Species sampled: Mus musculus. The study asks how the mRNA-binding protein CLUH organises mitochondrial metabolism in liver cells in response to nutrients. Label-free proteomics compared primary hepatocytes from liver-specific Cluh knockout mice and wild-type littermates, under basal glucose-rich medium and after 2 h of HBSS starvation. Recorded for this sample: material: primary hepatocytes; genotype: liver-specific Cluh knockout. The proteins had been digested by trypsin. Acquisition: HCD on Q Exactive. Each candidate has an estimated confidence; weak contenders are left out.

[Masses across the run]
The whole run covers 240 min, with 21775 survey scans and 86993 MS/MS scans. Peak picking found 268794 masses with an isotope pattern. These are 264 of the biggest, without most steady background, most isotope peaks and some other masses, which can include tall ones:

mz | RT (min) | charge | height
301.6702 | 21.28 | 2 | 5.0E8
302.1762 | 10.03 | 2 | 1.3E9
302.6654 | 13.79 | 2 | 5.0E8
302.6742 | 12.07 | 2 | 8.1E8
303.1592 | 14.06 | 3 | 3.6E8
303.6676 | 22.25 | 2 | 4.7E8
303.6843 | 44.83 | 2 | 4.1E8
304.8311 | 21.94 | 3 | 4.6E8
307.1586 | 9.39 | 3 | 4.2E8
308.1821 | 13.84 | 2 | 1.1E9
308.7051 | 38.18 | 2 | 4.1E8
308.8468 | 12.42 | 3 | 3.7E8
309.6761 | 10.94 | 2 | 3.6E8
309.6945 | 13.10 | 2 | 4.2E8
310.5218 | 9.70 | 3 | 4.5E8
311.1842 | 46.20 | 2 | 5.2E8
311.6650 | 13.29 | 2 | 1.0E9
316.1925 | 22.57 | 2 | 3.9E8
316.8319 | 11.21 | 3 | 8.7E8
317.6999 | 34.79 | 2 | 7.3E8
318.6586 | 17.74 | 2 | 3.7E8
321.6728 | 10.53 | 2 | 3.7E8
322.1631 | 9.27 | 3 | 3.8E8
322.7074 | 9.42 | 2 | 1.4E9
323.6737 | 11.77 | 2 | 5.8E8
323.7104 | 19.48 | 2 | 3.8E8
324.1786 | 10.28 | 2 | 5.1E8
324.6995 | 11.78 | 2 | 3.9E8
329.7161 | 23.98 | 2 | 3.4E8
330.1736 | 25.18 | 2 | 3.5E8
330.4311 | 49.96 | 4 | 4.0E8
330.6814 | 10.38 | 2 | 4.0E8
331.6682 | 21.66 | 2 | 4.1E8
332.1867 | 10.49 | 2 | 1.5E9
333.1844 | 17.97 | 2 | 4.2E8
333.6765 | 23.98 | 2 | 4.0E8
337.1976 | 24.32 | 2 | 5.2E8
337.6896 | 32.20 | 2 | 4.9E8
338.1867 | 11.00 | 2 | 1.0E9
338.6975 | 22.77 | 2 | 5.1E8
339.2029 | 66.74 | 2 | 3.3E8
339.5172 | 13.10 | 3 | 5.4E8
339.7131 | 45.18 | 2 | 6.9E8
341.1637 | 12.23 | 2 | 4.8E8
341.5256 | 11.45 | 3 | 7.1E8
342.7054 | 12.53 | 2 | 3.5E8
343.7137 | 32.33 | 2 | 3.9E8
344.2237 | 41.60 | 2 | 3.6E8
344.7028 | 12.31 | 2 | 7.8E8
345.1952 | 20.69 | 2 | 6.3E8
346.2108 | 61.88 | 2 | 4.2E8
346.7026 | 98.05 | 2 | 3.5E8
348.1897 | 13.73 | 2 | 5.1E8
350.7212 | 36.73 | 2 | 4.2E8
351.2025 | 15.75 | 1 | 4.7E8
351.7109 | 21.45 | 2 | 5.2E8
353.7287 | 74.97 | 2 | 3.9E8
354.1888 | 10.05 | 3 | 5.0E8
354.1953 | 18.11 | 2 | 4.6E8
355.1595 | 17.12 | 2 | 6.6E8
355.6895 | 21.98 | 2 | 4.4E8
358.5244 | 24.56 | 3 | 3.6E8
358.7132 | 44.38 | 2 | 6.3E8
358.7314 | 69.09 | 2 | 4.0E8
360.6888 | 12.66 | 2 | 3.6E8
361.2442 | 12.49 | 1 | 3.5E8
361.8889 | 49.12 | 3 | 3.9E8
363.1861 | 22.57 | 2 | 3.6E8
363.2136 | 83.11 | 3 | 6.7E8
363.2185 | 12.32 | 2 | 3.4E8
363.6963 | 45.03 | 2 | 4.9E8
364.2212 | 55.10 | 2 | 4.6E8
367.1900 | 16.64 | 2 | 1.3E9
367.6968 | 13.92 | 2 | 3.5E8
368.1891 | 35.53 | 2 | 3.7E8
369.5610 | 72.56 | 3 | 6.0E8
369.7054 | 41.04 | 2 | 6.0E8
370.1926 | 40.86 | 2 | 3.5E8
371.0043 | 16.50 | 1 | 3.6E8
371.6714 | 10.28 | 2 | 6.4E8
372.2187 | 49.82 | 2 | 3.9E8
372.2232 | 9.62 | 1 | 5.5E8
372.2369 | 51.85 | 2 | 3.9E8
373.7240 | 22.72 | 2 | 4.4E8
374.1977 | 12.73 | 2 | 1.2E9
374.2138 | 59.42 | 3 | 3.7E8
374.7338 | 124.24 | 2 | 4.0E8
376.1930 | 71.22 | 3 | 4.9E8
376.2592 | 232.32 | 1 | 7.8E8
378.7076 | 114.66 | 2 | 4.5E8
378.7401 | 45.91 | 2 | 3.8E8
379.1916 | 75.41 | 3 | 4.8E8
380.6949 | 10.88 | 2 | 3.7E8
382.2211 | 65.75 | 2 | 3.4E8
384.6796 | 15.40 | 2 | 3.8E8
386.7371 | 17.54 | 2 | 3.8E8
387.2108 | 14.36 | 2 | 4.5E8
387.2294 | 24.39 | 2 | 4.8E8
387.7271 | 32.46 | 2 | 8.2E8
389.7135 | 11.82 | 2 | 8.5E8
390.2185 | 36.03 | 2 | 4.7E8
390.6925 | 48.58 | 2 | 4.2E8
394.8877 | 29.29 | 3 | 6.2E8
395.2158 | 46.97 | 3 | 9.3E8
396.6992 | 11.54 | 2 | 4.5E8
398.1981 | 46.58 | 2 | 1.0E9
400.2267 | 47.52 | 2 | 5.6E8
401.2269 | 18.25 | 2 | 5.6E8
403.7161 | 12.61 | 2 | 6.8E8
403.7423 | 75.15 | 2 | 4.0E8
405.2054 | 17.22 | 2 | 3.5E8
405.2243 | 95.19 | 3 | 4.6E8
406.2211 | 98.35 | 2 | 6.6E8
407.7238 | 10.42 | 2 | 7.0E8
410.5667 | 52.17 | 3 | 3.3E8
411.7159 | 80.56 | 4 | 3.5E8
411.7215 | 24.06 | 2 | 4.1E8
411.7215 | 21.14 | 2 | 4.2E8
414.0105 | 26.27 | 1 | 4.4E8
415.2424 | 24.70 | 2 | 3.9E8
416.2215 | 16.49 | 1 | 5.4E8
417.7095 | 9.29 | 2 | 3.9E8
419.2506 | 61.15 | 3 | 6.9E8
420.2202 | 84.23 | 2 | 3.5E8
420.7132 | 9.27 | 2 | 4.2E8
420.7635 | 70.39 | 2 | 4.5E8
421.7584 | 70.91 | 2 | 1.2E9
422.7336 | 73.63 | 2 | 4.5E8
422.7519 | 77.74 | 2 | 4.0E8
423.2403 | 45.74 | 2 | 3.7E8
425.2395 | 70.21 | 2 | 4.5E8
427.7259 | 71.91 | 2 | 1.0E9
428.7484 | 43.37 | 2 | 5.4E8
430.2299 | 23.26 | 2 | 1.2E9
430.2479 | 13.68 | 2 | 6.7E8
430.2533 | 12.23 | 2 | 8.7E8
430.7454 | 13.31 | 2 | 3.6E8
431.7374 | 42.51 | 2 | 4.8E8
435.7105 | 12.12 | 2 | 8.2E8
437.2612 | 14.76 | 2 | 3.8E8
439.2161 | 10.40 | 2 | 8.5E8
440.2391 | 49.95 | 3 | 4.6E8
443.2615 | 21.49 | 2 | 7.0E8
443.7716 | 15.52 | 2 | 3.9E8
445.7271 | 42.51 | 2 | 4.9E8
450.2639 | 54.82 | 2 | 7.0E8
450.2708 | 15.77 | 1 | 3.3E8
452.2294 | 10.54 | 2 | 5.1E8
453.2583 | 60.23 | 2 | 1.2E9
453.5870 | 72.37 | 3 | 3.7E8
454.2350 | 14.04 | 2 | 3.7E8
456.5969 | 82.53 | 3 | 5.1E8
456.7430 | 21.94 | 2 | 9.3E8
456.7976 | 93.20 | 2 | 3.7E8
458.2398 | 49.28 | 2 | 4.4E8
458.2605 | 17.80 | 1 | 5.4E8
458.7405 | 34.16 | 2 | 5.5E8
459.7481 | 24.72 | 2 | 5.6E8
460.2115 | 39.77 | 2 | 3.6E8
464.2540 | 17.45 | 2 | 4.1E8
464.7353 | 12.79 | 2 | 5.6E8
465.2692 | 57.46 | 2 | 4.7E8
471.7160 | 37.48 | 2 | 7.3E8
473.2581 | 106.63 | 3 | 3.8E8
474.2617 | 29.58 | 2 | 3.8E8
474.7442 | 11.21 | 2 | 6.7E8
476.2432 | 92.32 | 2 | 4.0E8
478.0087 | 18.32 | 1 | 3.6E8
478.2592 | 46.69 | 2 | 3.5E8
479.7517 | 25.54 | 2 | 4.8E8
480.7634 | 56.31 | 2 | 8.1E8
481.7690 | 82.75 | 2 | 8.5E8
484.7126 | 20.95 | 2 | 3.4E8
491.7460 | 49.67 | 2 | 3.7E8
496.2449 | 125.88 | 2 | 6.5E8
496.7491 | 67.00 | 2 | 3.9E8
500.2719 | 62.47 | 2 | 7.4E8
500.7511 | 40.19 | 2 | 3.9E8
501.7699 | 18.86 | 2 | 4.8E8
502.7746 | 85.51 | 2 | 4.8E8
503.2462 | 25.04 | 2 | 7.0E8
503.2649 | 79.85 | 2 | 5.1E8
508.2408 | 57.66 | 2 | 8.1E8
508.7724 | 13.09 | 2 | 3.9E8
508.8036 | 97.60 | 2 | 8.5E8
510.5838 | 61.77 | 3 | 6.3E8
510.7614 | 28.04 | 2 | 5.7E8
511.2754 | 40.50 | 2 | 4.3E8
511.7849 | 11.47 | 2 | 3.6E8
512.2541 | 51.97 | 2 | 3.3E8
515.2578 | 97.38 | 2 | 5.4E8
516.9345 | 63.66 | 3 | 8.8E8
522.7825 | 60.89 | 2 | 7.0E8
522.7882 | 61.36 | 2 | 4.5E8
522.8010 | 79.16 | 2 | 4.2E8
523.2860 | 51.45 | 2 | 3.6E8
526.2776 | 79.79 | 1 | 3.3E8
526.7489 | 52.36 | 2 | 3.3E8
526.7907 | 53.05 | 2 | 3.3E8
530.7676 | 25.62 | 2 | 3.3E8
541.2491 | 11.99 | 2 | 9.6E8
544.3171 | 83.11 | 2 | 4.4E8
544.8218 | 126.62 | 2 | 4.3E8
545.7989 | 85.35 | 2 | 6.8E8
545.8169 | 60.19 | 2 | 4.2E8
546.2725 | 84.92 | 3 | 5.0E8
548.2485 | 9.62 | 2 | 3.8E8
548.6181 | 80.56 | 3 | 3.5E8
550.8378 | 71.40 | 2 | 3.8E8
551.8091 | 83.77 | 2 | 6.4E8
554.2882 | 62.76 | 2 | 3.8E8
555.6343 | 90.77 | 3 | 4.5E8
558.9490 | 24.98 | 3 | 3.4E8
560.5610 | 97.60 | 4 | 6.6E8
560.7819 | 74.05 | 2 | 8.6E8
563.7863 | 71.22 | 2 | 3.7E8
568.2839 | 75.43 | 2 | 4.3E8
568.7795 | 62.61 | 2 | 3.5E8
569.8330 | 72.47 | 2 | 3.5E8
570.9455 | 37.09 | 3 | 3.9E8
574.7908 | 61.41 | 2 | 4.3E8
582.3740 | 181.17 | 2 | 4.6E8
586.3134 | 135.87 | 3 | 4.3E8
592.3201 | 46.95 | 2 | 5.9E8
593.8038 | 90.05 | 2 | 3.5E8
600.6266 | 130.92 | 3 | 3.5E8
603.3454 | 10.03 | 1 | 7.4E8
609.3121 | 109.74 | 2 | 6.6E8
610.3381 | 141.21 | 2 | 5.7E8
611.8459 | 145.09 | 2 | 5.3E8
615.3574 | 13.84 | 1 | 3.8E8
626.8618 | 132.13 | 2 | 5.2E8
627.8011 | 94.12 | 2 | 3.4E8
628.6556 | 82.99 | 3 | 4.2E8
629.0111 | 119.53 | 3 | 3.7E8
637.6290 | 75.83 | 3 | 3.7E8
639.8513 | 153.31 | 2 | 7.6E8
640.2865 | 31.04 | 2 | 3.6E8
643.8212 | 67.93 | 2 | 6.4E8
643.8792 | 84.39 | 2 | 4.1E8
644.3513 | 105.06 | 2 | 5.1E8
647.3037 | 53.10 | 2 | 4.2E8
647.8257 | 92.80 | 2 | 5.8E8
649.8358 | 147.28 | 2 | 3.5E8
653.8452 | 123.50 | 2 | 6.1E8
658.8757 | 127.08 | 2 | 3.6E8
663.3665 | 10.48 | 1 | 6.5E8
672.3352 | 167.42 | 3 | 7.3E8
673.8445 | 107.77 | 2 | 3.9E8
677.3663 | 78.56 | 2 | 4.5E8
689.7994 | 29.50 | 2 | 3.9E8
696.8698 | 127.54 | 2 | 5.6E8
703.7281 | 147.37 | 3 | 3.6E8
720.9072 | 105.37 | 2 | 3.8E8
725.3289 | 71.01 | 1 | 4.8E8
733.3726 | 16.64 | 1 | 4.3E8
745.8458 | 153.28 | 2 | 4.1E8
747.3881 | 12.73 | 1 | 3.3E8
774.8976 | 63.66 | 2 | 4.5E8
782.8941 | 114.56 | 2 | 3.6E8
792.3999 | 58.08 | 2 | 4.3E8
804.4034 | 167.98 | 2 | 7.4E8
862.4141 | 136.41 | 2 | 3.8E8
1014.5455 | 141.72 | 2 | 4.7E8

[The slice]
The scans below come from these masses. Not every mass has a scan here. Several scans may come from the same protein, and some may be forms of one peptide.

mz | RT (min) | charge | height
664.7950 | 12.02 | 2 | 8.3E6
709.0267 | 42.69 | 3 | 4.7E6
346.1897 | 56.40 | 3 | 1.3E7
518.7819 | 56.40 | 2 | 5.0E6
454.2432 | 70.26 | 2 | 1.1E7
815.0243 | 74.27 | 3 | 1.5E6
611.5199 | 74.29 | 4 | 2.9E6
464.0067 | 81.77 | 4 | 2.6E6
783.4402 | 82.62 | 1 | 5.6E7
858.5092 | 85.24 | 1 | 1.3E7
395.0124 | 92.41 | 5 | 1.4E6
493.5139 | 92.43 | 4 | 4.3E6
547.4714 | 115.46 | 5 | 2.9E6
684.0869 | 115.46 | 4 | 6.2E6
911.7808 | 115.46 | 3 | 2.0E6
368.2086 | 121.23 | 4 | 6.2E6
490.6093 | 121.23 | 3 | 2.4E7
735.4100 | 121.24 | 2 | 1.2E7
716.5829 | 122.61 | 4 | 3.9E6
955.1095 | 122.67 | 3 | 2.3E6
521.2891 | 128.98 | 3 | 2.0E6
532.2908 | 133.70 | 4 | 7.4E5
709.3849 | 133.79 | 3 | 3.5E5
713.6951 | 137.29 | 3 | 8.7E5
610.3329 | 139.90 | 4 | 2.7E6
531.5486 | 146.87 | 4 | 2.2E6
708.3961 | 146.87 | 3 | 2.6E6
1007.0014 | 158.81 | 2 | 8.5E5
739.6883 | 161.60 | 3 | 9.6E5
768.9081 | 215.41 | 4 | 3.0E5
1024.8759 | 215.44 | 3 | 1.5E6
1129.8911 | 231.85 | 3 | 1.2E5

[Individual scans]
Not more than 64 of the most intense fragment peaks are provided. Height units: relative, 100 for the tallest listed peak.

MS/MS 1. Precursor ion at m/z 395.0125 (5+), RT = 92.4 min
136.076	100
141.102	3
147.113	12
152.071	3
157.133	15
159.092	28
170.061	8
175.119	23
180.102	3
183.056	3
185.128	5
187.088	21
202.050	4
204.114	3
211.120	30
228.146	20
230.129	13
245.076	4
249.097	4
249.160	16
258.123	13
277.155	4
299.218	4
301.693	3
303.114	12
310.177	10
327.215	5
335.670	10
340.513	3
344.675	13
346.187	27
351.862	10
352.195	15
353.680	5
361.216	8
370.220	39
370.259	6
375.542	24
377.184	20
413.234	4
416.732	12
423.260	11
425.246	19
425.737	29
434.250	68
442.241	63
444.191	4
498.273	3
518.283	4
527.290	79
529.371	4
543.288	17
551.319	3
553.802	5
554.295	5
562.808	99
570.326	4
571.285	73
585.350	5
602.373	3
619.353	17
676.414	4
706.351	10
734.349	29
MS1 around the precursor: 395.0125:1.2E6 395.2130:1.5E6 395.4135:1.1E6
Possible peptides:
1. ARVDEYLAWQHTGLRR	confident
From: Glutathione S-transferase theta-1 (Gstt1, Q64471)
Ion assignments: 175.12 (y1) | 602.37 (y5) | 301.69 (y5²⁺) | 370.22 (y6²⁺) | 434.25 (y7²⁺) | 527.29 (y8²⁺) | 351.86 (y8³⁺) | 562.81 (y9²⁺) | 375.54 (y9³⁺) | 619.35 (y10²⁺) | 413.23 (y10³⁺) | 228.15 (b2) | 327.22 (b3) | 442.24 (b4) | 571.29 (b5) | 734.35 (b6) | 585.35 (y5-NH3) | 361.22 (y6-H2O²⁺) | 425.25 (y7-H2O²⁺) | 425.74 (y7-NH3²⁺) | 518.28 (y8-H2O²⁺) | 553.80 (y9-H2O²⁺) | 554.30 (y9-NH3²⁺) | 211.12 (b2-NH3) | 299.22 (a3) | 543.29 (a5) | 706.35 (a6) | 157.13 (internal LA-CO) | 185.13 (internal LA) | 230.13 (internal AW-CO) | 245.08 (internal DE) | 249.16 (internal YL-CO) | 258.12 (internal AW) | 277.16 (internal YL) | 136.08 (immonium Y) | 159.09 (immonium W)

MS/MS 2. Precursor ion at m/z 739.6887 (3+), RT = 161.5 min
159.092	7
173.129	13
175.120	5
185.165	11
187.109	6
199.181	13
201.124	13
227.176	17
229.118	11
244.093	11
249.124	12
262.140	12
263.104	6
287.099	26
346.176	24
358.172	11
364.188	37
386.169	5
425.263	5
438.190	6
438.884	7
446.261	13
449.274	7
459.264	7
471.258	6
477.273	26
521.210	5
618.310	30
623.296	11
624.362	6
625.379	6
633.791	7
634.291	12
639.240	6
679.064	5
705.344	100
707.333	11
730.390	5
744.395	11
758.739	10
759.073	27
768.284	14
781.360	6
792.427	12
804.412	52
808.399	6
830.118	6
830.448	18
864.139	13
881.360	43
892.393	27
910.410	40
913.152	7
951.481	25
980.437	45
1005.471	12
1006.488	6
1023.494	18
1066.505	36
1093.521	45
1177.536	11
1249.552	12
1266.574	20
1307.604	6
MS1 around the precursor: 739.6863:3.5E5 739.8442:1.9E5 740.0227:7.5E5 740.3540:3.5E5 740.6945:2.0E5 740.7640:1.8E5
Possible peptides:
1. EFLHNGPDLQDFVSGDLADK	probable
From: Lipoyl synthase, mitochondrial (Lias, Q99M04)
Ion assignments: 262.14 (y2) | 446.26 (y4) | 618.31 (y6) | 705.34 (y7) | 804.41 (y8) | 951.48 (y9) | 1066.51 (y10) | 910.41 (b8) | 1023.49 (b9) | 1266.57 (b11) | 633.79 (b11²⁺) | 707.33 (b12²⁺) | 1177.54 (y11-NH3) | 623.30 (b5-H2O) | 892.39 (b8-H2O) | 1005.47 (b9-H2O) | 1249.55 (b11-NH3) | 249.12 (a2) | 187.11 (internal VS) | 201.12 (internal DL-CO) | 229.12 (internal DL) | 244.09 (internal QD) | 263.10 (internal DF)

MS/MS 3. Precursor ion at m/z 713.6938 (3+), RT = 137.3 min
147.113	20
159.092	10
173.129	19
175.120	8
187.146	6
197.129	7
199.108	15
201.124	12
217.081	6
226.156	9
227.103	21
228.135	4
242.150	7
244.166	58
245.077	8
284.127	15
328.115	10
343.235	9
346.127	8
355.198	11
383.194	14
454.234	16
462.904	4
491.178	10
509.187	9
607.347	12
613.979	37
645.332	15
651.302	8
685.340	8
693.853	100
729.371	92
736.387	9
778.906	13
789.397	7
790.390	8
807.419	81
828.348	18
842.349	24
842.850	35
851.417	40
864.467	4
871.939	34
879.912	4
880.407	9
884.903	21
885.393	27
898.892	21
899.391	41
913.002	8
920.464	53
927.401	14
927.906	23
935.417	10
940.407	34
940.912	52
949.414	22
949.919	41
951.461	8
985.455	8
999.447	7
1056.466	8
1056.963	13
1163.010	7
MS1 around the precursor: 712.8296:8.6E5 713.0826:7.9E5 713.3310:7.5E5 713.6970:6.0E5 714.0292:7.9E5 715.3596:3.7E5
Possible peptides:
1. ADLPEGVAPPGLSPAEFC[+57.0215]RR	probable
From: Mitochondrial Rho GTPase 2 (Rhot2, Q8JZN7)
Ion assignments: 175.12 (y1) | 645.33 (y11²⁺) | 693.85 (y12²⁺) | 729.37 (y13²⁺) | 778.91 (y14²⁺) | 807.42 (y15²⁺) | 871.94 (y16²⁺) | 920.46 (y17²⁺) | 613.98 (y17³⁺) | 685.34 (y12-NH3²⁺) | 228.14 (internal GVA) | 284.13 (internal PEG) | 355.20 (internal PGLS) | 383.19 (internal PEGV) | 454.23 (internal PEGVA)

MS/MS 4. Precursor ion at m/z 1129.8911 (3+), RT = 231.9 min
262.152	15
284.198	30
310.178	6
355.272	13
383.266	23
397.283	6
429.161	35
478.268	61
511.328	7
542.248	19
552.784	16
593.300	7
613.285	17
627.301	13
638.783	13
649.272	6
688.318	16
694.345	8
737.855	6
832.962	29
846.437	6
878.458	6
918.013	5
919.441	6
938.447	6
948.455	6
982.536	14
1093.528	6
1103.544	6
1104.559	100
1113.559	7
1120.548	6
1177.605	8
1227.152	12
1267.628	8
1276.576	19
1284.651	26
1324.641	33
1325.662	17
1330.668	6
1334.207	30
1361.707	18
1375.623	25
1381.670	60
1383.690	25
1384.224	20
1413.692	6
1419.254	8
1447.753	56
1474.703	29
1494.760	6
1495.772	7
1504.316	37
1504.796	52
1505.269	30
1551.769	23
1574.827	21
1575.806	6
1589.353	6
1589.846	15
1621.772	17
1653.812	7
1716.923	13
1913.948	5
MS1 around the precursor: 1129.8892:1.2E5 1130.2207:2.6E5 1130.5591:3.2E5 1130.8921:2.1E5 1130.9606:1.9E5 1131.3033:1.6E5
Possible peptides: unidentified
Several fragments fit a peptide of similar m/z: GYSFGHPSSVAGEVVFNTGLGGYPEALTDPAYK [z=3] - 310.18 (y2) | 478.27 (y4) | 649.27 (b6) | 694.35 (y6) | 878.46 (y8) | 1104.56 (y10) | 1267.63 (y11) | 1324.64 (y12) | 1375.62 (b14) | 1381.67 (y13) | 1474.70 (b15) | 1551.77 (y15) | 1621.77 (b16)

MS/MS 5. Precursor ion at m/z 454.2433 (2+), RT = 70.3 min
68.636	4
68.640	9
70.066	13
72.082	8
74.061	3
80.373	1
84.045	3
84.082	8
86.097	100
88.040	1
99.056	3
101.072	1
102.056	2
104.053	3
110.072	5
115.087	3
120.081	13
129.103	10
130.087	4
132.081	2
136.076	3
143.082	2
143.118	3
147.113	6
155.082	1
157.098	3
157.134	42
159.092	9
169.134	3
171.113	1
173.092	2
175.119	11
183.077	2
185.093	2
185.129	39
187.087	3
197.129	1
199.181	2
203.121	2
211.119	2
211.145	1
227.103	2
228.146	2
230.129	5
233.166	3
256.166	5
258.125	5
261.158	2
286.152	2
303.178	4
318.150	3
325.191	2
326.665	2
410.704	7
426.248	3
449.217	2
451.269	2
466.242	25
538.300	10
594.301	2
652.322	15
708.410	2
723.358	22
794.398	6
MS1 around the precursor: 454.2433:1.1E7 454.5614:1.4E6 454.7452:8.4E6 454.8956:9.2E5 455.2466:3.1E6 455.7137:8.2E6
Possible peptides:
1. LAAWYQR	confident
From: Glutathione S-transferase theta-1 (Gstt1, Q64471)
Ion assignments: 175.12 (y1) | 303.18 (y2) | 466.24 (y3) | 652.32 (y4) | 326.67 (y4²⁺) | 723.36 (y5) | 794.40 (y6) | 185.13 (b2) | 256.17 (b3) | 286.15 (y2-NH3) | 449.22 (y3-NH3) | 318.15 (y4-NH3²⁺) | 157.13 (a2) | 115.09 (internal AA-CO) | 143.08 (internal AA) | 230.13 (internal AW-CO) | 258.13 (internal AW) | 84.05 (immonium Q-NH3) | 86.10 (immonium L/I) | 101.07 (immonium Q) | 136.08 (immonium Y) | 159.09 (immonium W)

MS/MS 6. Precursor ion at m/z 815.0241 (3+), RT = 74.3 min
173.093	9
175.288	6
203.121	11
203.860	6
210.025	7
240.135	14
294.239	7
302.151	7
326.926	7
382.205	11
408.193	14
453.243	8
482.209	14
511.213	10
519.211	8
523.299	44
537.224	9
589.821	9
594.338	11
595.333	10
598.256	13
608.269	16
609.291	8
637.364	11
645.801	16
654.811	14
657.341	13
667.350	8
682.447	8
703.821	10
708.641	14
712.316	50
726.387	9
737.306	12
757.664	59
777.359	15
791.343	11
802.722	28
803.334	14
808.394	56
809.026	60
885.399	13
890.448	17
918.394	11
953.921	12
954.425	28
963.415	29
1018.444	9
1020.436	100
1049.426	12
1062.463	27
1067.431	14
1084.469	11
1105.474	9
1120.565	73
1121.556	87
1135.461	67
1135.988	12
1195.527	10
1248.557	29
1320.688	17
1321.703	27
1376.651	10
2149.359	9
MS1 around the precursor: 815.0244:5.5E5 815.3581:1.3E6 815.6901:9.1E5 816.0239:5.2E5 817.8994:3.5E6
Possible peptides:
1. ATFGC[+57.0215]HETYKLDGPEEAEC[+57.0215]TK	confident
From: Beta-2-glycoprotein 1 (Apoh, Q01339)
Ion assignments: 408.19 (y3) | 537.22 (y4) | 608.27 (y5) | 737.31 (y6) | 963.42 (y8) | 482.21 (y8²⁺) | 1020.44 (y9) | 1135.46 (y10) | 1248.56 (y11) | 1376.65 (y12) | 885.40 (y15²⁺) | 1062.46 (y18²⁺) | 708.64 (y18³⁺) | 1135.99 (y19²⁺) | 757.66 (y19³⁺) | 791.34 (y20³⁺) | 173.09 (b2) | 1067.43 (b9) | 1195.53 (b10) | 598.26 (b10²⁺) | 654.81 (b11²⁺) | 712.32 (b12²⁺) | 918.39 (b16²⁺) | 953.92 (b17²⁺) | 1018.44 (b18²⁺) | 302.15 (b3-H2O) | 519.21 (b5-H2O) | 1049.43 (b9-H2O) | 645.80 (b11-H2O²⁺) | 809.03 (precursor-H2O³⁺)

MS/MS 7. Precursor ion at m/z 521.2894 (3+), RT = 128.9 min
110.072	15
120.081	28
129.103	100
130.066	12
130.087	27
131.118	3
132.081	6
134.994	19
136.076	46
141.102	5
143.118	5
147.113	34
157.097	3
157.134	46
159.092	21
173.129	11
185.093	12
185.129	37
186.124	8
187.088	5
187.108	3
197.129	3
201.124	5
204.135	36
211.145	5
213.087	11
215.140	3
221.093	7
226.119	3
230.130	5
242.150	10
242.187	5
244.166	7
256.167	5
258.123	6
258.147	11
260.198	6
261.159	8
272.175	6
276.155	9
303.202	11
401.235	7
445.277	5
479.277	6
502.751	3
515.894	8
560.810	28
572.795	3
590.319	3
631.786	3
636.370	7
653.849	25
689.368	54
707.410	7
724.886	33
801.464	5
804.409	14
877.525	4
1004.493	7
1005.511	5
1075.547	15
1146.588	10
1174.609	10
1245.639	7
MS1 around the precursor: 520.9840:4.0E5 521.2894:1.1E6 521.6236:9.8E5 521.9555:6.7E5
Compared with scan 5, this peptide measures about 654.37 Da heavier. Recurring here: that scan's b2 and b3. Moved by the same mass, divided by the ion's charge: that scan's y4²⁺ to 653.85 (y11²⁺ here).
Possible peptides:
1. LAAWYQRVEAAVGK	confident
From: Glutathione S-transferase theta-1 (Gstt1, Q64471)
Ion assignments: 147.11 (y1) | 204.14 (y2) | 303.20 (y3) | 445.28 (y5) | 479.28 (y9²⁺) | 560.81 (y10²⁺) | 653.85 (y11²⁺) | 689.37 (y12²⁺) | 724.89 (y13²⁺) | 185.13 (b2) | 256.17 (b3) | 129.10 (y1-H2O) | 130.09 (y1-NH3) | 186.12 (y2-H2O) | 187.11 (y2-NH3) | 157.13 (a2) | 157.10 (internal VG) | 230.13 (internal AW-CO) | 242.15 (internal AAV) | 258.12 (internal AW) | 136.08 (immonium Y) | 159.09 (immonium W)

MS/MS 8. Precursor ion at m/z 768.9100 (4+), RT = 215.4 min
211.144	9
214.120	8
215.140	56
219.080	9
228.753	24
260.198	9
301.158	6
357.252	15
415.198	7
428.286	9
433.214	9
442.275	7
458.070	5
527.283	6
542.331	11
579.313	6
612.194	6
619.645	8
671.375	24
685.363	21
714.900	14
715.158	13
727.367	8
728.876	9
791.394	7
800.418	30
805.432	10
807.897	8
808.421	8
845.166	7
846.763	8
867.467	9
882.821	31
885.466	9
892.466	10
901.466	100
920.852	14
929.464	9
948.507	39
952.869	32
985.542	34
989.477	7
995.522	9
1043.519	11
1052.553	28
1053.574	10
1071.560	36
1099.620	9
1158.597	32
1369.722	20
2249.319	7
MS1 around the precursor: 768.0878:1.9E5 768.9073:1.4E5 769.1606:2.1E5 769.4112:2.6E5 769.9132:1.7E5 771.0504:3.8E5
Possible peptides:
1. TLMSPLGITRIFNNGADLSGITEENAPLK	probable
From: Alpha-1-antitrypsin 1-4 (Serpina1d, Q00897) (or a close relative)
Ion assignments: 260.20 (y2) | 357.25 (y3) | 428.29 (y4) | 542.33 (y5) | 671.38 (y6) | 800.42 (y7) | 901.47 (y8) | 1158.60 (y11) | 215.14 (b2) | 433.21 (b4) | 415.20 (b4-H2O) | 1053.57 (b10-NH3) | 892.47 (b17-H2O²⁺) | 211.14 (internal PL) | 219.08 (internal MS)

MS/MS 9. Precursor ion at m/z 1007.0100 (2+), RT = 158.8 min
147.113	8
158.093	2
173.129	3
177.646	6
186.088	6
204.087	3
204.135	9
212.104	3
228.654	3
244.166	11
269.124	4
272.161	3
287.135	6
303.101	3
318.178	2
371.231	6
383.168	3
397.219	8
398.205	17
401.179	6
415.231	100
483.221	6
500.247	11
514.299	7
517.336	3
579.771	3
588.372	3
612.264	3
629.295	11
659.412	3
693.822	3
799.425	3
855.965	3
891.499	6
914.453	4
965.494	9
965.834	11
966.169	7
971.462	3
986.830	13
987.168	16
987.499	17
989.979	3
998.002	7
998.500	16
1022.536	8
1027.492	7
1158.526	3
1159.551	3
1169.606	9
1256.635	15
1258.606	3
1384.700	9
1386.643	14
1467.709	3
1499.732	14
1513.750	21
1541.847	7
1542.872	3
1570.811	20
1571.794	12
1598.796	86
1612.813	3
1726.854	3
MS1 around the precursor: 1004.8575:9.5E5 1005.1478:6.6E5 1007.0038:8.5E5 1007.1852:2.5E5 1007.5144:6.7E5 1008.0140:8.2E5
Possible peptides:
1. [+42.0106]-MEIPRQTEMVELVPNGK	confident
From: Sodium-coupled neutral amino acid transporter 3 (Slc38a3, Q9DCP2)
Ion assignments: 147.11 (y1) | 204.14 (y2) | 318.18 (y3) | 415.23 (y4) | 514.30 (y5) | 799.43 (y14²⁺) | 855.97 (y15²⁺) | 303.10 (b2) | 1027.49 (b8) | 1158.53 (b9) | 579.77 (b9²⁺) | 629.30 (b10²⁺) | 1386.64 (b11) | 693.82 (b11²⁺) | 1499.73 (b12) | 1598.80 (b13) | 397.22 (y4-H2O) | 398.21 (y4-NH3) | 998.00 (precursor-H2O²⁺) | 998.50 (precursor-NH3²⁺) | 212.10 (internal PN) | 269.12 (internal PNG)

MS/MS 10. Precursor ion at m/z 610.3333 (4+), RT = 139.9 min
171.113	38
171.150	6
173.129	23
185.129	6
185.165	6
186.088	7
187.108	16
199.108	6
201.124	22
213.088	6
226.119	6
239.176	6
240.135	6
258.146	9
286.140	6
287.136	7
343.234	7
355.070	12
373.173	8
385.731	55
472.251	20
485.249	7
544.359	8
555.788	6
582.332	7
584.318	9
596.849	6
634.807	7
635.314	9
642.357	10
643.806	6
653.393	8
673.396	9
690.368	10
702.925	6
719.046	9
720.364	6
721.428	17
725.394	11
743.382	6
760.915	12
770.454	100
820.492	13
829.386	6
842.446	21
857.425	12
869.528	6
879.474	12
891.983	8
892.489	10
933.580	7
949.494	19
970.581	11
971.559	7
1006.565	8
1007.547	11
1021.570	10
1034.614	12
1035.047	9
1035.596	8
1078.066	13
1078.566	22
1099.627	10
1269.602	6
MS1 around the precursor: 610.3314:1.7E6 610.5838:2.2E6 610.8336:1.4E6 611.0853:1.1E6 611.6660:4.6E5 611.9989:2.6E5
Possible peptides:
1. VALSGLDVYAHNVETVPELQRK	confident
From: Lipoyl synthase, mitochondrial (Lias, Q99M04)
Ion assignments: 544.36 (y4) | 673.40 (y5) | 770.45 (y6) | 385.73 (y6²⁺) | 869.53 (y7) | 970.58 (y8) | 1099.63 (y9) | 725.39 (y12²⁺) | 760.92 (y13²⁺) | 842.45 (y14²⁺) | 891.98 (y15²⁺) | 949.49 (y16²⁺) | 1078.07 (y19²⁺) | 719.05 (y19³⁺) | 171.11 (b2) | 173.13 (internal LS-CO) | 185.13 (internal AL) | 201.12 (internal LS) | 240.14 (internal LSG-H2O) | 258.15 (internal LSG) | 286.14 (internal GLD) | 373.17 (internal SGLD) | 892.49 (y15²⁺ iso1) | 1078.57 (y19²⁺ iso1)

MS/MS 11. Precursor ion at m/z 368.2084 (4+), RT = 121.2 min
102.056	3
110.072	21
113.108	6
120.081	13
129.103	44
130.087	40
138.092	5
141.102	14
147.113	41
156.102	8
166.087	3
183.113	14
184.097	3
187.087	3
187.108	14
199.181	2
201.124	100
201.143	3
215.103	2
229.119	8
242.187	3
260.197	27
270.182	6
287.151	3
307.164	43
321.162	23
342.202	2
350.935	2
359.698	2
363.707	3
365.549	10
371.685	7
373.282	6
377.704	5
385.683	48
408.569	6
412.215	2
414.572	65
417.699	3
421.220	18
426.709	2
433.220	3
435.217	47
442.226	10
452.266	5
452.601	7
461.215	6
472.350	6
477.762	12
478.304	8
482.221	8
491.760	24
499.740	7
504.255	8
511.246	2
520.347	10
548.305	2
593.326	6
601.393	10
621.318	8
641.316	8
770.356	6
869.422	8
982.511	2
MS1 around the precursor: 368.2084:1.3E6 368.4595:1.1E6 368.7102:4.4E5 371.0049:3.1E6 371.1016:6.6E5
Possible peptides:
1. DLFREAHEVILK	confident
From: Glutathione S-transferase theta-1 (Gstt1, Q64471)
Ion assignments: 147.11 (y1) | 260.20 (y2) | 373.28 (y3) | 472.35 (y4) | 601.39 (y5) | 365.55 (y9³⁺) | 414.57 (y10³⁺) | 452.27 (y11³⁺) | 229.12 (b2) | 869.42 (b7) | 435.22 (b7²⁺) | 499.74 (b8²⁺) | 129.10 (y1-H2O) | 130.09 (y1-NH3) | 242.19 (y2-H2O) | 201.12 (a2) | 363.71 (precursor-H2O⁴⁺) | 342.20 (internal EVI) | 433.22 (internal FRE) | 504.26 (internal FREA) | 102.06 (immonium E) | 110.07 (immonium H) | 120.08 (immonium F) | 452.60 (y11³⁺ iso1)

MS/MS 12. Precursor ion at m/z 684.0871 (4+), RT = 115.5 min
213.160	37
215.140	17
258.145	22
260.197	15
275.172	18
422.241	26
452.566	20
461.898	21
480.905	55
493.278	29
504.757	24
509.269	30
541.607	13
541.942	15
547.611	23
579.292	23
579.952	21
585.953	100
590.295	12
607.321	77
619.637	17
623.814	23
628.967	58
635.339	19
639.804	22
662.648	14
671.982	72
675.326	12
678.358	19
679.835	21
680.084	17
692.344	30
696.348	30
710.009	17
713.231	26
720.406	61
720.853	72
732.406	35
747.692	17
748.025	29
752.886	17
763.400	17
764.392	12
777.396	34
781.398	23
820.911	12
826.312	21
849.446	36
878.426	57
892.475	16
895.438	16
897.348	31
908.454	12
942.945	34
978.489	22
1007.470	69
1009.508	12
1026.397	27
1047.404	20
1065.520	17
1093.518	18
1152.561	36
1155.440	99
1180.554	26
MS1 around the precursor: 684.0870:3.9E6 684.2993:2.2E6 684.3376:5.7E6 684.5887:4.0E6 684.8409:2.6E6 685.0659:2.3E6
Possible peptides:
1. IFRLSDQDRDHGLSDEELNAFQK	confident
From: Mitochondrial Rho GTPase 2 (Rhot2, Q8JZN7)
Ion assignments: 275.17 (y2) | 422.24 (y3) | 493.28 (y4) | 607.32 (y5) | 720.41 (y6) | 849.45 (y7) | 978.49 (y8) | 1093.52 (y9) | 1180.55 (y10) | 732.41 (b6) | 623.81 (b10²⁺) | 692.34 (b11²⁺) | 461.90 (b11³⁺) | 720.85 (b12²⁺) | 480.91 (b12³⁺) | 777.40 (b13²⁺) | 820.91 (b14²⁺) | 547.61 (b14³⁺) | 878.43 (b15²⁺) | 585.95 (b15³⁺) | 942.95 (b16²⁺) | 628.97 (b16³⁺) | 1007.47 (b17²⁺) | 671.98 (b17³⁺) | 747.69 (b19³⁺) | 258.15 (y2-NH3) | 590.30 (y5-NH3) | 679.84 (precursor-NH3⁴⁺) | 680.08 (precursor-NH3⁴⁺ iso1) | 748.03 (b19³⁺ iso1)

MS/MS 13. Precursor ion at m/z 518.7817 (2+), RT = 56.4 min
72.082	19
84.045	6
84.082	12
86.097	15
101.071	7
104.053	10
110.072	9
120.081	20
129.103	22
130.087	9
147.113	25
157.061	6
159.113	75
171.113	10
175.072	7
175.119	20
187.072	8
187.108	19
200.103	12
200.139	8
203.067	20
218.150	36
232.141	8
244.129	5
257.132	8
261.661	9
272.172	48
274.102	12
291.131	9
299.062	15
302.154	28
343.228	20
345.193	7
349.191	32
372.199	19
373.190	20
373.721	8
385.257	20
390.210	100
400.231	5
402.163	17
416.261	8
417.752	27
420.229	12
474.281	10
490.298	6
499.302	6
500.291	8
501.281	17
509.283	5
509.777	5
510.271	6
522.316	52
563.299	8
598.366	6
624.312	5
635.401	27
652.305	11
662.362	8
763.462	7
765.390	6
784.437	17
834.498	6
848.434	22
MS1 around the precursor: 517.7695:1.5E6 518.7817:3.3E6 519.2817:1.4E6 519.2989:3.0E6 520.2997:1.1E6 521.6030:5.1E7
Possible peptides:
1. SDAQIHIPR	confident
From: Alpha-1-antitrypsin 1-4 (Serpina1d, Q00897)
Ion assignments: 175.12 (y1) | 272.17 (y2) | 385.26 (y3) | 522.32 (y4) | 261.66 (y4²⁺) | 635.40 (y5) | 763.46 (y6) | 834.50 (y7) | 417.75 (y7²⁺) | 203.07 (b2) | 274.10 (b3) | 402.16 (b4) | 652.31 (b6) | 765.39 (b7) | 373.72 (y6-NH3²⁺) | 175.07 (a2) | 624.31 (a6) | 509.78 (precursor-H2O²⁺) | 510.27 (precursor-NH3²⁺) | 84.05 (immonium Q-NH3) | 86.10 (immonium L/I) | 101.07 (immonium Q) | 110.07 (immonium H)

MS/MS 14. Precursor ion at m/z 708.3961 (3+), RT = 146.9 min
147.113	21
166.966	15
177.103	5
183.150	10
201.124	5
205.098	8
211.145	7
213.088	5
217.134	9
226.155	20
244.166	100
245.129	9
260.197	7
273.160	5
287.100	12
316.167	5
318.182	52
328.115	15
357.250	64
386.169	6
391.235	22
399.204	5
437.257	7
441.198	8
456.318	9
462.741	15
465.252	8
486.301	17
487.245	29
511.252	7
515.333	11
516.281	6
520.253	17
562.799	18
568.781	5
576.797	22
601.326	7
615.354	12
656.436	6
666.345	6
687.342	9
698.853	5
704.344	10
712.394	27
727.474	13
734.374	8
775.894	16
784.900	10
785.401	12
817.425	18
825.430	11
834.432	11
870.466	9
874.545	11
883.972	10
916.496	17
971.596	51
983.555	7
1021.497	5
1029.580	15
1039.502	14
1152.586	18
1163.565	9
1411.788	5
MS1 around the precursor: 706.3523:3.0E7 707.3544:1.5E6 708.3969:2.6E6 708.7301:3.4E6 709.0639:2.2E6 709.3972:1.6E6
Possible peptides:
1. GRIC[+57.0215]PKPDDLPFATVVPLK	confident
From: Beta-2-glycoprotein 1 (Apoh, Q01339)
Ion assignments: 147.11 (y1) | 260.20 (y2) | 357.25 (y3) | 456.32 (y4) | 656.44 (y6) | 727.47 (y7) | 874.55 (y8) | 971.60 (y9) | 486.30 (y9²⁺) | 1411.79 (y13) | 487.25 (b4) | 712.39 (b6) | 462.74 (b8²⁺) | 1039.50 (b9) | 520.25 (b9²⁺) | 1152.59 (b10) | 576.80 (b10²⁺) | 698.85 (b12²⁺) | 734.37 (b13²⁺) | 784.90 (b14²⁺) | 834.43 (b15²⁺) | 883.97 (b16²⁺) | 1021.50 (b9-H2O) | 511.25 (b9-H2O²⁺) | 775.89 (b14-H2O²⁺) | 825.43 (b15-H2O²⁺) | 183.15 (internal LP-CO) | 201.12 (internal TV) | 211.15 (internal LP) | 213.09 (internal PD) | 217.13 (internal PF-CO) | 226.16 (internal PK) | 245.13 (internal PF) | 316.17 (internal PFA) | 328.12 (internal PDD) | 441.20 (internal PDDL) | 516.28 (internal PFATV) | 615.35 (internal PFATVV) | 666.35 (internal PKPDDL) | 785.40 (b14²⁺ iso1)

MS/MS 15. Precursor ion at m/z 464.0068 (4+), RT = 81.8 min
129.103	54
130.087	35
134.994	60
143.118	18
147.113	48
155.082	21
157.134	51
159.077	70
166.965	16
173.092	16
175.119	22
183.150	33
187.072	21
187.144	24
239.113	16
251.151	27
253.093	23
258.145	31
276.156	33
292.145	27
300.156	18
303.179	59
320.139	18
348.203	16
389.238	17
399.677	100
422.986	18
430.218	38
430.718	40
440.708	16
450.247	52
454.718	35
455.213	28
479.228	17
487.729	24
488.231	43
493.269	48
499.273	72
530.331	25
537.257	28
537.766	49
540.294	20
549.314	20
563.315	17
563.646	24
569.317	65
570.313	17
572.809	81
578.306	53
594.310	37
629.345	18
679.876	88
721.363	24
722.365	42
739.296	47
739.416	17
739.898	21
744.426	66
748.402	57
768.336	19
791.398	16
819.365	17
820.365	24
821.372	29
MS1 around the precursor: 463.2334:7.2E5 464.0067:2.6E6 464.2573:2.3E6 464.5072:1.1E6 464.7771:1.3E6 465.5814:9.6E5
Possible peptides:
1. FPLHTINTVRVNGQEK	probable
From: Mitochondrial Rho GTPase 2 (Rhot2, Q8JZN7)
Ion assignments: 147.11 (y1) | 276.16 (y2) | 572.81 (y10²⁺) | 629.35 (y11²⁺) | 679.88 (y12²⁺) | 748.40 (y13²⁺) | 499.27 (y13³⁺) | 569.32 (y15³⁺) | 129.10 (y1-H2O) | 130.09 (y1-NH3) | 258.15 (y2-H2O) | 739.90 (y13-NH3²⁺) | 578.31 (b5-H2O) | 348.20 (internal PLH)
Probably co-isolated: EALVDHGDVFAGR [z=3] - 175.12 (y1) | 303.18 (y3) | 450.25 (y4) | 549.31 (y5) | 721.36 (y7)

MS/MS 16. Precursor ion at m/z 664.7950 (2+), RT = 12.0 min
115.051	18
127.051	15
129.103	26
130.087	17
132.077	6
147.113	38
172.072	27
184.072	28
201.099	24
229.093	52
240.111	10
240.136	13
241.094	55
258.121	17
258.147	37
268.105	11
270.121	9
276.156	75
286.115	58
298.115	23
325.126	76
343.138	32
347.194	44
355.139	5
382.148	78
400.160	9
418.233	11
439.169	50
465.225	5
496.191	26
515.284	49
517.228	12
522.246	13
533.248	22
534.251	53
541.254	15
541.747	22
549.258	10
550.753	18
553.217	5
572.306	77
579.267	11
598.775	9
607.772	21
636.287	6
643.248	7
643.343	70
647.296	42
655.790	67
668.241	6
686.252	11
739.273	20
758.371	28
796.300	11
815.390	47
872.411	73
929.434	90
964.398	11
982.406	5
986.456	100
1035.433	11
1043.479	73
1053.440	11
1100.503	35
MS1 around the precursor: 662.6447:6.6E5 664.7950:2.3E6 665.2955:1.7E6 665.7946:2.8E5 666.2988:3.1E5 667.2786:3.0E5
Possible peptides:
1. GGGGGGGGGGDAGPAAEK	confident
From: Alpha-1,2-mannosyltransferase ALG9 (Alg9, Q8VDI9)
Ion assignments: 147.11 (y1) | 276.16 (y2) | 347.19 (y3) | 418.23 (y4) | 515.28 (y5) | 572.31 (y6) | 643.34 (y7) | 758.37 (y8) | 815.39 (y9) | 872.41 (y10) | 929.43 (y11) | 465.23 (y11²⁺) | 986.46 (y12) | 1043.48 (y13) | 522.25 (y13²⁺) | 1100.50 (y14) | 550.75 (y14²⁺) | 579.27 (y15²⁺) | 607.77 (y16²⁺) | 636.29 (y17²⁺) | 115.05 (b2) | 172.07 (b3) | 229.09 (b4) | 286.12 (b5) | 343.14 (b6) | 400.16 (b7) | 686.25 (b11) | 982.41 (b15) | 1053.44 (b16) | 129.10 (y1-H2O) | 130.09 (y1-NH3) | 258.15 (y2-H2O) | 541.75 (y14-H2O²⁺) | 598.78 (y16-H2O²⁺) | 268.11 (b5-H2O) | 325.13 (b6-H2O) | 382.15 (b7-H2O) | 439.17 (b8-H2O) | 496.19 (b9-H2O) | 553.22 (b10-H2O) | 668.24 (b11-H2O) | 739.27 (b12-H2O) | 796.30 (b13-H2O) | 964.40 (b15-H2O) | 1035.43 (b16-H2O) | 201.10 (a4) | 258.12 (a5) | 655.79 (precursor-H2O²⁺) | 240.14 (internal PAA)

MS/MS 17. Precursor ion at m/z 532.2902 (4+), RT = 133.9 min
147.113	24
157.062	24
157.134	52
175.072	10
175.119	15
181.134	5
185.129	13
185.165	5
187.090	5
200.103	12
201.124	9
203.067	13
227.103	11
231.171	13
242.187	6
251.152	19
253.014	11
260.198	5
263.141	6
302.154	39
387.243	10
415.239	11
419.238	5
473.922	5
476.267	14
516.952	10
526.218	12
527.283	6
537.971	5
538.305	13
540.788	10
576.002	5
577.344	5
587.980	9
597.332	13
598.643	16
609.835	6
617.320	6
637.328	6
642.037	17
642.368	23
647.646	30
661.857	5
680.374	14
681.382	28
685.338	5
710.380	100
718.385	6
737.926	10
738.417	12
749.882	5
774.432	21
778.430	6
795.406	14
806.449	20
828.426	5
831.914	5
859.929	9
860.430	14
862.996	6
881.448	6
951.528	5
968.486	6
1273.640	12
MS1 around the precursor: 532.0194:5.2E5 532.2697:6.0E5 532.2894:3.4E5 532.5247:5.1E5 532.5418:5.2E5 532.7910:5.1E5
Possible peptides:
1. SDAQIHIPRLSISGNYNLK	confident
From: Alpha-1-antitrypsin 1-4 (Serpina1d, Q00897)
Ion assignments: 147.11 (y1) | 260.20 (y2) | 795.41 (y7) | 681.38 (y12²⁺) | 737.93 (y13²⁺) | 806.45 (y14²⁺) | 537.97 (y14³⁺) | 863.00 (y15²⁺) | 642.04 (y17³⁺) | 680.37 (y18³⁺) | 203.07 (b2) | 609.84 (b11²⁺) | 242.19 (y2-H2O) | 175.07 (a2) | 642.37 (y17³⁺ iso1)

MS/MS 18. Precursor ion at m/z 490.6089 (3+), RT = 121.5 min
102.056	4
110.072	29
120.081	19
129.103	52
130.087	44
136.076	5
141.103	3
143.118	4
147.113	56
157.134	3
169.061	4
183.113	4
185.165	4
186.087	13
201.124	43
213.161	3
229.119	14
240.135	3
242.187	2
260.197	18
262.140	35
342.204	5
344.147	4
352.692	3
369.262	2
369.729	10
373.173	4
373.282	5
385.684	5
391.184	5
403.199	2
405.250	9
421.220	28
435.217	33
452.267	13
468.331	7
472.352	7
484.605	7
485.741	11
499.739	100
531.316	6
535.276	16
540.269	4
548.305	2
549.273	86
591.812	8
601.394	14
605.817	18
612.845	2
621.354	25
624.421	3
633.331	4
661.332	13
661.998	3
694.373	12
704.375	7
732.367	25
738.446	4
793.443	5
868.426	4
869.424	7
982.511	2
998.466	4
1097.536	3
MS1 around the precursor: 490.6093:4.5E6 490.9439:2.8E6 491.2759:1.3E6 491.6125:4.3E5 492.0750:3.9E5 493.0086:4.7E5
Same neutral mass as scan 11, at another charge and at about the same time. Recurring here: scan 11's b7²⁺, b8²⁺, y1, y2, y3, y4, y5 and y11³⁺.
Possible peptides:
1. DLFREAHEVILK	confident
From: Glutathione S-transferase theta-1 (Gstt1, Q64471)
Ion assignments: 147.11 (y1) | 260.20 (y2) | 373.28 (y3) | 472.35 (y4) | 601.39 (y5) | 738.45 (y6) | 369.73 (y6²⁺) | 405.25 (y7²⁺) | 621.35 (y10²⁺) | 452.27 (y11³⁺) | 229.12 (b2) | 661.33 (b5) | 732.37 (b6) | 869.42 (b7) | 435.22 (b7²⁺) | 998.47 (b8) | 499.74 (b8²⁺) | 1097.54 (b9) | 549.27 (b9²⁺) | 605.82 (b10²⁺) | 129.10 (y1-H2O) | 130.09 (y1-NH3) | 242.19 (y2-H2O) | 612.85 (y10-NH3²⁺) | 540.27 (b9-H2O²⁺) | 201.12 (a2) | 704.38 (a6) | 484.61 (precursor-H2O³⁺) | 185.17 (internal VI-CO) | 213.16 (internal VI) | 342.20 (internal EVI) | 102.06 (immonium E) | 110.07 (immonium H) | 120.08 (immonium F)

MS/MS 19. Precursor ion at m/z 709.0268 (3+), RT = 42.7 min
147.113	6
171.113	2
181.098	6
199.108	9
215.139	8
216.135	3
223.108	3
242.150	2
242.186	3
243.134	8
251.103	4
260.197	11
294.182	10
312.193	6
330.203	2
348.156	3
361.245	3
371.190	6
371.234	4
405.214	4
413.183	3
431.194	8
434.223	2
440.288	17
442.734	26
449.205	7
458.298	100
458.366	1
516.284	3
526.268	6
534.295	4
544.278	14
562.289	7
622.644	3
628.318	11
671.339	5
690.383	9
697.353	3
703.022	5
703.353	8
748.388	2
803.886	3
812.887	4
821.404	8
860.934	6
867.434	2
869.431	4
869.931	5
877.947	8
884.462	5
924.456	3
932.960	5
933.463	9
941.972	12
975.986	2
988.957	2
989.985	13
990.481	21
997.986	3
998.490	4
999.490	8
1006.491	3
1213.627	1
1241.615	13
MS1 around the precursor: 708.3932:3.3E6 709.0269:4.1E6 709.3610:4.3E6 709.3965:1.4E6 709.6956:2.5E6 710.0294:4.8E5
Possible peptides:
1. LEQLGSREAGAEPRPESGNK	probable
From: Alpha-1,2-mannosyltransferase ALG9 (Alg9, Q8VDI9)
Ion assignments: 147.11 (y1) | 405.21 (y4) | 884.46 (y8) | 442.73 (y8²⁺) | 821.40 (y16²⁺) | 877.95 (y17²⁺) | 941.97 (y18²⁺) | 628.32 (y18³⁺) | 1006.49 (y19²⁺) | 243.13 (b2) | 371.19 (b3) | 1241.62 (b12) | 860.93 (b16²⁺) | 932.96 (b18²⁺) | 989.99 (b19²⁺) | 867.43 (y8-NH3) | 434.22 (y8-NH3²⁺) | 812.89 (y16-NH3²⁺) | 869.43 (y17-NH3²⁺) | 933.46 (y18-NH3²⁺) | 997.99 (y19-NH3²⁺) | 924.46 (b18-NH3²⁺) | 215.14 (a2) | 703.02 (precursor-H2O³⁺) | 703.35 (precursor-NH3³⁺) | 869.93 (y17-NH3²⁺ iso1) | 990.48 (b19²⁺ iso1) | 998.49 (y19-NH3²⁺ iso1)

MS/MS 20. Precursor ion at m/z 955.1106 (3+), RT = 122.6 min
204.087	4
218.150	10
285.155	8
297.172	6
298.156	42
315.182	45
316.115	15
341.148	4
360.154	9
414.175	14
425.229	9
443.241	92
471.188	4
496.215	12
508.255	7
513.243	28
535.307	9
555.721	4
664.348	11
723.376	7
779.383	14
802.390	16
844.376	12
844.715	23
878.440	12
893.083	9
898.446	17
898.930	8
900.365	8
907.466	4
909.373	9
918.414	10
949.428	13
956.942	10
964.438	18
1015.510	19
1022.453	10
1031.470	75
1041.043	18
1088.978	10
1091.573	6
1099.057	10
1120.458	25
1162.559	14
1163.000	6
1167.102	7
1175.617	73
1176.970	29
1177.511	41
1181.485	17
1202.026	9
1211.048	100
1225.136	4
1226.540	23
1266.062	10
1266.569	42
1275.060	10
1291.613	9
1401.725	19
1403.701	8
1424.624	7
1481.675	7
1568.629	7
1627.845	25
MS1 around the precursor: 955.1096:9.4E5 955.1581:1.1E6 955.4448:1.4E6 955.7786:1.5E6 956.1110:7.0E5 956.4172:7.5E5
Possible peptides:
1. WKQPFDPENTEEAEFHVDESTTVK	confident
From: Alpha-1-antitrypsin 1-4 (Serpina1d, Q00897)
Ion assignments: 535.31 (y5) | 664.35 (y6) | 779.38 (y7) | 878.44 (y8) | 1015.51 (y9) | 508.26 (y9²⁺) | 1162.56 (y10) | 1291.61 (y11) | 918.41 (y16²⁺) | 1031.47 (y18²⁺) | 1088.98 (y19²⁺) | 1211.05 (y21²⁺) | 1275.06 (y22²⁺) | 893.08 (y23³⁺) | 315.18 (b2) | 443.24 (b3) | 802.39 (b6) | 1022.45 (y18-H2O²⁺) | 1202.03 (y21-H2O²⁺) | 1266.06 (y22-H2O²⁺) | 1266.57 (y22-NH3²⁺) | 297.17 (b2-H2O) | 298.16 (b2-NH3) | 425.23 (b3-H2O) | 1226.54 (b10-NH3) | 949.43 (precursor-NH3³⁺) | 341.15 (internal PEN) | 360.15 (internal PFD) | 414.18 (internal EFH) | 513.24 (internal EFHV)

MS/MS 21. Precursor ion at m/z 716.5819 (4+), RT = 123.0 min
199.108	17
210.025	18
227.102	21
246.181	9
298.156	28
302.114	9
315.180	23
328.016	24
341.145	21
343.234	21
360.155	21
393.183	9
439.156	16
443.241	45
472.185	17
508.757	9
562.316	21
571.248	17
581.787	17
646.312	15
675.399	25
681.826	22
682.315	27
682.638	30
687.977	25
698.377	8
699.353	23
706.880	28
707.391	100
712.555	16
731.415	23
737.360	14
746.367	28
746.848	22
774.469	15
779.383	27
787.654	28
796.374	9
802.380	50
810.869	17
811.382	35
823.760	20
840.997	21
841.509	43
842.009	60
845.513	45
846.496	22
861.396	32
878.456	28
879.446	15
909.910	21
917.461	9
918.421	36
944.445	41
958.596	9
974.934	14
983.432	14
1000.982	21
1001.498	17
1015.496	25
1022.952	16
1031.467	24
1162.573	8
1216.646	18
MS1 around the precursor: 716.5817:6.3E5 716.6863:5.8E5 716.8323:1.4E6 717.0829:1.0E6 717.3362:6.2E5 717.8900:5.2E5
The same neutral mass as scan 20, at another charge and at about the same time. The peaks in common include that scan's b3, b6, y7, y8, y9, y10, y16²⁺ and y18²⁺.
Possible peptides:
1. WKQPFDPENTEEAEFHVDESTTVK	confident
From: Alpha-1-antitrypsin 1-4 (Serpina1d, Q00897)
Ion assignments: 246.18 (y2) | 779.38 (y7) | 878.46 (y8) | 1015.50 (y9) | 1162.57 (y10) | 581.79 (y10²⁺) | 646.31 (y11²⁺) | 681.83 (y12²⁺) | 810.87 (y14²⁺) | 861.40 (y15²⁺) | 918.42 (y16²⁺) | 1031.47 (y18²⁺) | 687.98 (y18³⁺) | 315.18 (b2) | 443.24 (b3) | 802.38 (b6) | 737.36 (y13-H2O²⁺) | 909.91 (y16-NH3²⁺) | 1022.95 (y18-NH3²⁺) | 298.16 (b2-NH3) | 393.18 (b6-NH3²⁺) | 341.15 (internal PEN) | 360.16 (internal PFD)

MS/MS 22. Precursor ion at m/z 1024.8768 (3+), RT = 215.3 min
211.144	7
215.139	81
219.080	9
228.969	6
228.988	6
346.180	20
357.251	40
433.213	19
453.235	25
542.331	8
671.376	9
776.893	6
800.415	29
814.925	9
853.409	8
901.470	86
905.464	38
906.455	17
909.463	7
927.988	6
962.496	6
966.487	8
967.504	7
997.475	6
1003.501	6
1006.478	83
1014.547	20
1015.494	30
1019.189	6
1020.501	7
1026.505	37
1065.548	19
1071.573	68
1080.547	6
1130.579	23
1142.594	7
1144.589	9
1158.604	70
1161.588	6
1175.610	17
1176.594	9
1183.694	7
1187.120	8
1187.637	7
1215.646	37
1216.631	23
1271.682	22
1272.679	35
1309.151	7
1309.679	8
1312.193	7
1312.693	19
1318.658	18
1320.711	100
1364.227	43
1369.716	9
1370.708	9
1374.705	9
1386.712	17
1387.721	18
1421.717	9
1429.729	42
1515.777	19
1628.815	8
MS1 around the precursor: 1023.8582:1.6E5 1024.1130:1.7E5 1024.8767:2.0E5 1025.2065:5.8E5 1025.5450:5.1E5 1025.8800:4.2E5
Same neutral mass as scan 8, in a different charge state and at about the same time. The peaks in common include that scan's b2, b4, y3, y5, y6, y7, y8 and y11.
Possible peptides:
1. TLMSPLGITRIFNNGADLSGITEENAPLK	confident
From: Alpha-1-antitrypsin 1-4 (Serpina1d, Q00897) (or a close relative)
Ion assignments: 357.25 (y3) | 542.33 (y5) | 671.38 (y6) | 800.42 (y7) | 901.47 (y8) | 1014.55 (y9) | 1071.57 (y10) | 1158.60 (y11) | 1271.68 (y12) | 1386.71 (y13) | 1628.82 (y16) | 814.93 (y16²⁺) | 1130.58 (y21²⁺) | 1187.12 (y22²⁺) | 1215.65 (y23²⁺) | 1320.71 (y25²⁺) | 1364.23 (y26²⁺) | 1429.73 (y27²⁺) | 215.14 (b2) | 346.18 (b3) | 433.21 (b4) | 1183.69 (b11) | 1312.19 (y25-NH3²⁺) | 1019.19 (precursor-NH3³⁺) | 211.14 (internal PL) | 219.08 (internal MS) | 1312.69 (y25-NH3²⁺ iso1) | 1387.72 (y13 iso1)

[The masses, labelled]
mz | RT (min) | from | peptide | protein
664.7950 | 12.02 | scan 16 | GGGGGGGGGGDAGPAAEK | Alg9
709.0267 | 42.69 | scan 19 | LEQLGSREAGAEPRPESGNK | Alg9
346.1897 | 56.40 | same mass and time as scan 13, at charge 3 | SDAQIHIPR | Serpina1d
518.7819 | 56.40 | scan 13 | SDAQIHIPR | Serpina1d
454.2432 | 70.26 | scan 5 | LAAWYQR | Gstt1
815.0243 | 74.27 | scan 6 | ATFGC[+57.0215]HETYKLDGPEEAEC[+57.0215]TK | Apoh
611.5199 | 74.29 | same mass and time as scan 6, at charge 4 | ATFGC[+57.0215]HETYKLDGPEEAEC[+57.0215]TK | Apoh
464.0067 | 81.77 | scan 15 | FPLHTINTVRVNGQEK | Rhot2
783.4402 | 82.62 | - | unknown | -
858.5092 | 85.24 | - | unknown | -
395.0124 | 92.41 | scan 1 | ARVDEYLAWQHTGLRR | Gstt1
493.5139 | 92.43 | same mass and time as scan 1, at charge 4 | ARVDEYLAWQHTGLRR | Gstt1
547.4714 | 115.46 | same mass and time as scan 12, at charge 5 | IFRLSDQDRDHGLSDEELNAFQK | Rhot2
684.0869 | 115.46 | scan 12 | IFRLSDQDRDHGLSDEELNAFQK | Rhot2
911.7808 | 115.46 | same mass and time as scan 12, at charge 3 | IFRLSDQDRDHGLSDEELNAFQK | Rhot2
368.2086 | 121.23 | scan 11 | DLFREAHEVILK | Gstt1
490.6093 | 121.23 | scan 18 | DLFREAHEVILK | Gstt1
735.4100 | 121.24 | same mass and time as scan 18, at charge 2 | DLFREAHEVILK | Gstt1
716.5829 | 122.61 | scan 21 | WKQPFDPENTEEAEFHVDESTTVK | Serpina1d
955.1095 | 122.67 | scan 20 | WKQPFDPENTEEAEFHVDESTTVK | Serpina1d
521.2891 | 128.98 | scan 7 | LAAWYQRVEAAVGK | Gstt1
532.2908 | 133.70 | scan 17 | SDAQIHIPRLSISGNYNLK | Serpina1d
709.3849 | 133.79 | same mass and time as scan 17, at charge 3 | SDAQIHIPRLSISGNYNLK | Serpina1d
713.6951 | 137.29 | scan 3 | ADLPEGVAPPGLSPAEFC[+57.0215]RR | Rhot2
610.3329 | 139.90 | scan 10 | VALSGLDVYAHNVETVPELQRK | Lias
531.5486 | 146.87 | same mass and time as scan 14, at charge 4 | GRIC[+57.0215]PKPDDLPFATVVPLK | Apoh
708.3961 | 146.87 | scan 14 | GRIC[+57.0215]PKPDDLPFATVVPLK | Apoh
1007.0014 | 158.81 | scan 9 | [+42.0106]-MEIPRQTEMVELVPNGK | Slc38a3
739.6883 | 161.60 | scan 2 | EFLHNGPDLQDFVSGDLADK | Lias
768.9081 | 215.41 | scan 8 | TLMSPLGITRIFNNGADLSGITEENAPLK | Serpina1d (or a close relative)
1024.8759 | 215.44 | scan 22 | TLMSPLGITRIFNNGADLSGITEENAPLK | Serpina1d (or a close relative)
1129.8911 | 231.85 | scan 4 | unknown | -

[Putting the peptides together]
- Scans 1, 5, 7, 11 and 18: 4 peptides of Glutathione S-transferase theta-1 (Gstt1, Q64471). These scans cover residues 93-108 and 191-216 of its 240 residues.
- Scans 2 and 10: 2 peptides of Lipoyl synthase, mitochondrial (Lias, Q99M04). These scans cover residues 36-55 and 225-246 of its 373 residues.
- Scans 3, 12 and 15: 3 peptides of Mitochondrial Rho GTPase 2 (Rhot2, Q8JZN7). These scans cover residues 192-214, 452-467 and 528-547 of its 620 residues.
- Scans 6 and 14: 2 peptides of Beta-2-glycoprotein 1 (Apoh, Q01339). These scans cover residues 20-38 and 230-250 of its 345 residues.
- Scans 8, 13, 17, 20, 21 and 22: 4 peptides of Alpha-1-antitrypsin 1-4 (Serpina1d, Q00897). These scans cover residues 212-235 and 300-347 of its 413 residues. 1 of the peptides could also come from a close relative.
- Scans 16 and 19: 2 peptides of Alpha-1,2-mannosyltransferase ALG9 (Alg9, Q8VDI9). These scans cover residues 12-49 of its 611 residues.